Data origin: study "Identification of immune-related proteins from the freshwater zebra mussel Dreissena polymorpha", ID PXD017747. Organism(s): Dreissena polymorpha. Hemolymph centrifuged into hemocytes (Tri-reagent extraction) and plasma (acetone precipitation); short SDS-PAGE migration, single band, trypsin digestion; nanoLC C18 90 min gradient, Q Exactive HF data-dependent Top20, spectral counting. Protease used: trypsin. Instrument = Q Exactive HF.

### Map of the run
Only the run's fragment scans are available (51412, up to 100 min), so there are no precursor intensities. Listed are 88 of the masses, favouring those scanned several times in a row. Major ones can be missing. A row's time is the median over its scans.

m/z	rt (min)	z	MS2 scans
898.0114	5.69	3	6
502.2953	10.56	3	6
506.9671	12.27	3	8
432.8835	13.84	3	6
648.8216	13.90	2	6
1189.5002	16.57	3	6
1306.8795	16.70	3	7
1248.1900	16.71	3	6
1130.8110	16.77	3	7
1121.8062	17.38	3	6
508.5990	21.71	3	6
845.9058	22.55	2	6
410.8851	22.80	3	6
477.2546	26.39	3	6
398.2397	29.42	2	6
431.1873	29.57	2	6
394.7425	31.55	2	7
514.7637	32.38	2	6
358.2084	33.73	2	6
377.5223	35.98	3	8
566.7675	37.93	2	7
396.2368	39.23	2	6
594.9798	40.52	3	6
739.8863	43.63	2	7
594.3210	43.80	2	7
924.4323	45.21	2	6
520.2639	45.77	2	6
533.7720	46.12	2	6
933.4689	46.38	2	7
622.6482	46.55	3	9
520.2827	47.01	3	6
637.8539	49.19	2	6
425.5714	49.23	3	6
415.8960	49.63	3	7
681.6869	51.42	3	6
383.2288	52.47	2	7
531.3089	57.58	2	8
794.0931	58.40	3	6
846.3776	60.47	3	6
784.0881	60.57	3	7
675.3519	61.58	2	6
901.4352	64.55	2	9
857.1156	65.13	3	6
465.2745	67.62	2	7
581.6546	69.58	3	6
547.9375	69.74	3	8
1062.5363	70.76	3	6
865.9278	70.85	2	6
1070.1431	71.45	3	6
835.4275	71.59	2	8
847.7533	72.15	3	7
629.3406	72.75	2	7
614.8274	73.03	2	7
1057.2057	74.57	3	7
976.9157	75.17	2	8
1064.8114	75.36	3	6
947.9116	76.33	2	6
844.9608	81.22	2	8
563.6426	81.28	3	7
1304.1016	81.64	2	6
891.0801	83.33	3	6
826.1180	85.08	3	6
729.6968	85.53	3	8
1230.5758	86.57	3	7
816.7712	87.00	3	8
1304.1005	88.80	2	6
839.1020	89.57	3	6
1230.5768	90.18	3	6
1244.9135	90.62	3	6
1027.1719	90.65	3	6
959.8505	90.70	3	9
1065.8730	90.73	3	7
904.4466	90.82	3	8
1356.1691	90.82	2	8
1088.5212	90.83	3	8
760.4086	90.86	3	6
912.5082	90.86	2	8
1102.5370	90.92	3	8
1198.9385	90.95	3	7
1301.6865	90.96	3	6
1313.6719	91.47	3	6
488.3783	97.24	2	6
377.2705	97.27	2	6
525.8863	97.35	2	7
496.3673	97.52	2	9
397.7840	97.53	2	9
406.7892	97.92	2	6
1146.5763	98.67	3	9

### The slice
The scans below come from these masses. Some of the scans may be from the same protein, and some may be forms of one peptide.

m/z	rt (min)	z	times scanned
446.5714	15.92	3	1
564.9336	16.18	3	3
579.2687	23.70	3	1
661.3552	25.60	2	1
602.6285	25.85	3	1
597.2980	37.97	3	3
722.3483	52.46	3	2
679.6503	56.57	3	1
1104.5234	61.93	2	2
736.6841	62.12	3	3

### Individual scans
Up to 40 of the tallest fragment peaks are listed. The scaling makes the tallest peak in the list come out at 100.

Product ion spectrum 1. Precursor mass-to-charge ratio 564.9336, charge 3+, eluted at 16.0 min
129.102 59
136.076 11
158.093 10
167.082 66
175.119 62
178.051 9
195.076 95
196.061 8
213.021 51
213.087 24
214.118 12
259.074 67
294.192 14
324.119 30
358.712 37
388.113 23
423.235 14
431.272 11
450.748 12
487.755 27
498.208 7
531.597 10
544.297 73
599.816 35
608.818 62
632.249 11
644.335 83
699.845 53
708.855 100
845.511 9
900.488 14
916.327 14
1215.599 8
Proposed sequence: EM(ox)EAELEEERKQR, 99%
Assigned peaks: 158.093 -> y1-NH3; 175.119 -> y1; 213.087 -> b2-CH4SO; 259.074 -> b2-H2O; 294.192 -> y4(2+); 358.712 -> y5(2+); 388.113 -> b3-H2O; 423.235 -> y6(2+); 431.272 -> y3; 487.755 -> y7(2+); 544.297 -> y8(2+); 599.816 -> y9-H2O(2+); 608.818 -> y9(2+); 644.335 -> y10(2+); 699.845 -> y11-H2O(2+); 708.855 -> y11(2+)

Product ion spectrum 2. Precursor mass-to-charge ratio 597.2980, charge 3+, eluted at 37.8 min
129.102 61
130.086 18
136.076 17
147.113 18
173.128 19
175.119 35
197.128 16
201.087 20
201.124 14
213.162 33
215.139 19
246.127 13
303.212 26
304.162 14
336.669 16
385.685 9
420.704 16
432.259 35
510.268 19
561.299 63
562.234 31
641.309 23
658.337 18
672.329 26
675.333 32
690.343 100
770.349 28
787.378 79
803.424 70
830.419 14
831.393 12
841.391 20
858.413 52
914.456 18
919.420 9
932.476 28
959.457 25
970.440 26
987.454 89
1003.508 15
Proposed sequence: QLREMEAELEEERK, 99%
Assigned peaks: 129.102 -> y1-H2O; 130.086 -> y1-NH3; 147.113 -> y1; 201.087 -> int(EA); 303.212 -> y2; 336.669 -> y5-H2O(2+); 420.704 -> b7-H2O(2+); 432.259 -> y3; 510.268 -> b4-NH3; 561.299 -> y4; 641.309 -> b5-NH3; 658.337 -> b5; 672.329 -> y5-H2O; 690.343 -> y5; 770.349 -> b6-NH3; 787.378 -> b6; 803.424 -> y6; 830.419 -> a7; 841.391 -> b7-NH3; 858.413 -> b7; 914.456 -> y7-H2O; 932.476 -> y7; 959.457 -> a8; 970.440 -> b8-NH3; 987.454 -> b8; 1003.508 -> y8

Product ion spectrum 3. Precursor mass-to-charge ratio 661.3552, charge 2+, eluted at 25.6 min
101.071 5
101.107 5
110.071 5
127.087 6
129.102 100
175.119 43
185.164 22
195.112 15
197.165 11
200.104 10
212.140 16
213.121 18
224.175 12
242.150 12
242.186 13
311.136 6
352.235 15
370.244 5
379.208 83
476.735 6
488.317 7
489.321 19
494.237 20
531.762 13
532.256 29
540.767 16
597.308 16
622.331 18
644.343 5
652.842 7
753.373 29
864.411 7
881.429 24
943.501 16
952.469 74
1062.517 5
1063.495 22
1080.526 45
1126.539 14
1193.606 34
Proposed sequence: KLQAQMKDFGR, 99%
Assigned peaks: 101.071 -> imm. Q; 101.107 -> a1; 175.119 -> y1; 200.104 -> int(QA); 224.175 -> b2-H2O; 242.150 -> int(LQ); 242.186 -> b2; 352.235 -> b3-H2O; 370.244 -> b3; 379.208 -> y3; 476.735 -> y8(2+); 494.237 -> y4; 531.762 -> y9-H2O(2+); 532.256 -> y9-NH3(2+); 540.767 -> y9(2+); 597.308 -> y10(2+); 622.331 -> y5; 652.842 -> parent-NH3(2+); 753.373 -> y6; 864.411 -> y7-NH3; 881.429 -> y7; 943.501 -> b8; 952.469 -> y8; 1062.517 -> y9-H2O; 1063.495 -> y9-NH3; 1080.526 -> y9; 1193.606 -> y10

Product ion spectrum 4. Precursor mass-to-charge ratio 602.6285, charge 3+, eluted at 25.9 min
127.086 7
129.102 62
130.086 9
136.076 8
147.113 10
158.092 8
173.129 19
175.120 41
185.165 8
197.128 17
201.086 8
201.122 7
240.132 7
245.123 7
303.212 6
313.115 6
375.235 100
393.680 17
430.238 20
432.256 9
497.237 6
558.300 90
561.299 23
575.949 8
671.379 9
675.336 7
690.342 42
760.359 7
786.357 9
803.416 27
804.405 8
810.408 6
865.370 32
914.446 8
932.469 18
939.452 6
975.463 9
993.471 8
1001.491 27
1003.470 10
Against scan 2, the neutral mass is about 15.99 Da heavier. Recurring here: that scan's y1, y2, y3, y4, y5 and y7.
Proposed sequence: QLREM(ox)EAELEEERK, 99%
Assigned peaks: 129.102 -> y1-H2O; 130.086 -> y1-NH3; 147.113 -> y1; 303.212 -> y2; 393.680 -> b6-NH3(2+); 432.256 -> y3; 561.299 -> y4; 690.342 -> y5; 810.408 -> b7-CH4SO; 932.469 -> y7; 939.452 -> b8-CH4SO

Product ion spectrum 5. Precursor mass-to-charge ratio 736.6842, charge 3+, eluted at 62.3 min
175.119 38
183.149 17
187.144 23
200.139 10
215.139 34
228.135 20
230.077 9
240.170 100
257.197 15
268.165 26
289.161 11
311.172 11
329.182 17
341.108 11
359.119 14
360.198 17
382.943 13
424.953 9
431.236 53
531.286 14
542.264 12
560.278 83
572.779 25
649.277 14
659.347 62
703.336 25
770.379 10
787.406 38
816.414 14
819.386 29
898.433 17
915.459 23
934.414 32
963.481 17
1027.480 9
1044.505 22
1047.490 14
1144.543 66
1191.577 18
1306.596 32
Proposed sequence: KLENDMK(carb)DFEQQVEAANR, 50% or K(carb)LENDMKDFEQQVEAANR, 25% or (carb)-KLENDMKDFEQQVEAANR, 10%
Assigned peaks, assuming the first: 175.119 -> y1; 200.139 -> int(QV-CO); 228.135 -> int(QV); 230.077 -> int(ND); 289.161 -> y2; 341.108 -> int(END-H2O); 359.119 -> int(END); 360.198 -> y3; 431.236 -> y4; 542.264 -> y5-H2O; 560.278 -> y5; 659.347 -> y6; 770.379 -> y7-NH3; 787.406 -> y7; 898.433 -> y8-NH3; 915.459 -> y8; 1027.480 -> y9-NH3; 1044.505 -> y9; 1191.577 -> y10; 1306.596 -> y11

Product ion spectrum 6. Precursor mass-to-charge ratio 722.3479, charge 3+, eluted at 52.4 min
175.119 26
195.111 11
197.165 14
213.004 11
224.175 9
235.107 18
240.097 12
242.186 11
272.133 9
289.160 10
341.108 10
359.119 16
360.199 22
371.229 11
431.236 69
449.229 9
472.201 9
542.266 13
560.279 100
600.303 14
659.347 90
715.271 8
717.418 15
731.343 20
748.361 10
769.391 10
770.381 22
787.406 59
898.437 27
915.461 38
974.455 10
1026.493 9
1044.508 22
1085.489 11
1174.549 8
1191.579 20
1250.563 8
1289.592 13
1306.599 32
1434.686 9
Proposed sequence: KLENDMKDFEQQVEAANR, 99%
Assigned peaks: 175.119 -> y1; 224.175 -> b2-H2O; 242.186 -> b2; 272.133 -> y2-NH3; 289.160 -> y2; 341.108 -> int(END-H2O); 359.119 -> int(END); 360.199 -> y3; 371.229 -> b3; 431.236 -> y4; 449.229 -> y8-H2O(2+); 472.201 -> int(LEND); 542.266 -> y5-H2O; 560.279 -> y5; 600.303 -> b5; 659.347 -> y6; 731.343 -> b6; 769.391 -> y7-H2O; 770.381 -> y7-NH3; 787.406 -> y7; 898.437 -> y8-NH3; 915.461 -> y8; 974.455 -> b8; 1026.493 -> y9-H2O; 1044.508 -> y9; 1174.549 -> y10-NH3; 1191.579 -> y10; 1250.563 -> b10; 1306.599 -> y11; 1434.686 -> y12

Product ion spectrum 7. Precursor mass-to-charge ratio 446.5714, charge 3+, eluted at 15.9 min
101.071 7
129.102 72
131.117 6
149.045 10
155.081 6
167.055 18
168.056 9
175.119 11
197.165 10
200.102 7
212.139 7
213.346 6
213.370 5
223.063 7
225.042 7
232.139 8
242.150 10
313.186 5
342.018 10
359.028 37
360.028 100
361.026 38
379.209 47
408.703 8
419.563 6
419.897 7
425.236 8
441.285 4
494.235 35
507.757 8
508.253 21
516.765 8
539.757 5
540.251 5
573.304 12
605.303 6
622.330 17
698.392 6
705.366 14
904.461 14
Compared with scan 3, the neutral mass is about 16.00 Da heavier. The peaks in common include scan 3's y1, y3, y4 and y5. Shifted by that mass, divided by the ion's charge: that scan's y10(2+) to 605.303.
Proposed sequence: KLQAQM(ox)KDFGR, 99%
Assigned peaks: 101.071 -> imm. Q; 175.119 -> y1; 212.139 -> b4-H2O(2+); 232.139 -> y2; 313.186 -> int(LQA); 379.209 -> y3; 425.236 -> parent-CH4SO(3+); 441.285 -> b4; 494.235 -> y4; 539.757 -> y9-H2O(2+); 540.251 -> y9-NH3(2+); 573.304 -> y10-CH4SO(2+); 605.303 -> y10(2+); 622.330 -> y5; 705.366 -> y6-CH4SO; 904.461 -> y8-CH4SO

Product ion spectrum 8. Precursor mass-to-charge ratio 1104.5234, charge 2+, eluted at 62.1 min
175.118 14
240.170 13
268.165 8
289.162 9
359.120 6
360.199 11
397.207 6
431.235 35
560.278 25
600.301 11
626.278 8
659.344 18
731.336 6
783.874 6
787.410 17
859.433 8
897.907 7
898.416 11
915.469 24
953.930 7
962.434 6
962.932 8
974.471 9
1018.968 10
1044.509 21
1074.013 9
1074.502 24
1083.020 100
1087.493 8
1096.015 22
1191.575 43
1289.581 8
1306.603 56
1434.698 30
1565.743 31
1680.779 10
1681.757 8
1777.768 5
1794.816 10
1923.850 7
Relative to scan 6, this peptide measures about 43.01 Da heavier. The peaks in common include that scan's y5, y6, y7, y8, y9, y10, y11 and y12.
Proposed sequence: (carb)-KLENDMKDFEQQVEAANR, 90%
Assigned peaks: 175.118 -> y1; 268.165 -> b2-NH3; 289.162 -> y2; 359.120 -> int(END); 360.199 -> y3; 397.207 -> b3-NH3; 431.235 -> y4; 560.278 -> y5; 626.278 -> b5-NH3; 659.344 -> y6; 787.410 -> y7; 897.907 -> y15(2+); 898.416 -> y15(2+) isotope; 915.469 -> y8; 953.930 -> y16-NH3(2+); 962.434 -> y16(2+); 962.932 -> y16(2+) isotope; 1018.968 -> y17(2+); 1044.509 -> y9; 1096.015 -> parent-NH3(2+); 1191.575 -> y10; 1289.581 -> y11-NH3; 1306.603 -> y11; 1434.698 -> y12; 1565.743 -> y13; 1680.779 -> y14; 1777.768 -> y15-NH3; 1794.816 -> y15; 1923.850 -> y16

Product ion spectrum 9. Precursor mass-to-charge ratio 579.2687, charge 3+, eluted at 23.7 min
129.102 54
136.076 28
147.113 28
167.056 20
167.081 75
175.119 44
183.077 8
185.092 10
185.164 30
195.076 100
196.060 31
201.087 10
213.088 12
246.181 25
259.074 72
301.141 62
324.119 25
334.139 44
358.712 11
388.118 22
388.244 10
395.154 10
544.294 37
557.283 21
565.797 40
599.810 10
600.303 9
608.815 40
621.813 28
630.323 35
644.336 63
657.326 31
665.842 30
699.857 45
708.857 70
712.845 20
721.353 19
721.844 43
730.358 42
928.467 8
Proposed sequence: EM(ox)EAELEEERK(carb)QR, 25% or anything else, 75%
Assigned peaks: 175.119 -> y1; 213.088 -> b2-CH4SO; 259.074 -> b2-H2O; 388.118 -> b3-H2O; 557.283 -> y8-NH3(2+); 565.797 -> y8(2+); 621.813 -> y9-NH3(2+); 630.323 -> y9(2+); 657.326 -> y10-NH3(2+); 665.842 -> y10(2+); 721.353 -> y11-H2O(2+); 721.844 -> y11-NH3(2+); 730.358 -> y11(2+)

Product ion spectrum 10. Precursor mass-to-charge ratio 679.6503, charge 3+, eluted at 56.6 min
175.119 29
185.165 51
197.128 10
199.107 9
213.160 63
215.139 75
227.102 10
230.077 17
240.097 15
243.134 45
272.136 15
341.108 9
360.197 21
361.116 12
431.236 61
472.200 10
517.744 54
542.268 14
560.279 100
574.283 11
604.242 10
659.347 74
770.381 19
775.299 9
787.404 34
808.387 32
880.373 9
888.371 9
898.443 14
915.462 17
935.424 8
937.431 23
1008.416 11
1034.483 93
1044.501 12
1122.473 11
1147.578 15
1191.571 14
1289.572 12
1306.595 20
Against scan 6, this peptide measures about 128.09 Da lighter. Recurring here: scan 6's y4, y5, y6, y7, y8, y9, y10 and y11. Moved by the same mass: that scan's b3 to 243.134 (b2 here), b5 to 472.200 (b4 here), b10 to 1122.473 (b9 here).
Proposed sequence: LENDMKDFEQQVEAANR, 99%
Assigned peaks: 175.119 -> y1; 215.139 -> a2; 230.077 -> int(ND); 243.134 -> b2; 272.136 -> y2-NH3; 360.197 -> y3; 361.116 -> int(NDM); 431.236 -> y4; 472.200 -> b4; 542.268 -> y5-H2O; 560.279 -> y5; 659.347 -> y6; 770.381 -> y7-NH3; 787.404 -> y7; 898.443 -> y8-NH3; 915.462 -> y8; 1044.501 -> y9; 1122.473 -> b9; 1191.571 -> y10; 1289.572 -> y11-NH3; 1306.595 -> y11

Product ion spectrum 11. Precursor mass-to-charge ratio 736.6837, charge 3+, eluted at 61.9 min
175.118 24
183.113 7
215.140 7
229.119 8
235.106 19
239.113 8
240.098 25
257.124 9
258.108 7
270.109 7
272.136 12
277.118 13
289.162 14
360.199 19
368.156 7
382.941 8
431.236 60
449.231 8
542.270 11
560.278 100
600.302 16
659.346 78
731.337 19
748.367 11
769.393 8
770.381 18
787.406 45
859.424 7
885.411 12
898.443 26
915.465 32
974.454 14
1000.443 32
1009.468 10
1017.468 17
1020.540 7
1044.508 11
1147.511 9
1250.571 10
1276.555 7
Proposed sequence: none found

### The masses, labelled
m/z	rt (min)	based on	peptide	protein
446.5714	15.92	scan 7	KLQAQM(ox)KDFGR	Myosin motor domain-containing protein (A0A9D4RDQ0)
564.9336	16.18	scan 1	EM(ox)EAELEEERKQR	Myosin motor domain-containing protein (A0A9D4RDQ0)
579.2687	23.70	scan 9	EM(ox)EAELEEERK(carb)QR (only a guess)	Myosin motor domain-containing protein (A0A9D4RDQ0), if the peptide is right
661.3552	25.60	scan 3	KLQAQMKDFGR	Myosin motor domain-containing protein (A0A9D4RDQ0)
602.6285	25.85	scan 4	QLREM(ox)EAELEEERK	Myosin motor domain-containing protein (A0A9D4RDQ0)
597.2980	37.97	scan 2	QLREMEAELEEERK	Myosin motor domain-containing protein (A0A9D4RDQ0)
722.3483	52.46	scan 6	KLENDMKDFEQQVEAANR	Myosin motor domain-containing protein (A0A9D4RDQ0)
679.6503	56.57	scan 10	LENDMKDFEQQVEAANR	Myosin motor domain-containing protein (A0A9D4RDQ0)
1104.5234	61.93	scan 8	(carb)-KLENDMKDFEQQVEAANR	Myosin motor domain-containing protein (A0A9D4RDQ0)
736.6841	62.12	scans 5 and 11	KLENDMK(carb)DFEQQVEAANR (site uncertain)	Myosin motor domain-containing protein (A0A9D4RDQ0)

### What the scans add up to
- Scans 1, 2, 3, 4, 5, 6, 7, 8 and 10: 5 peptides of Myosin motor domain-containing protein (DPMN_026642, A0A9D4RDQ0). These scans cover residues 1490-1505, 1514-1531 and 1542-1552 of its 1856 residues. Scan 9 may belong here too.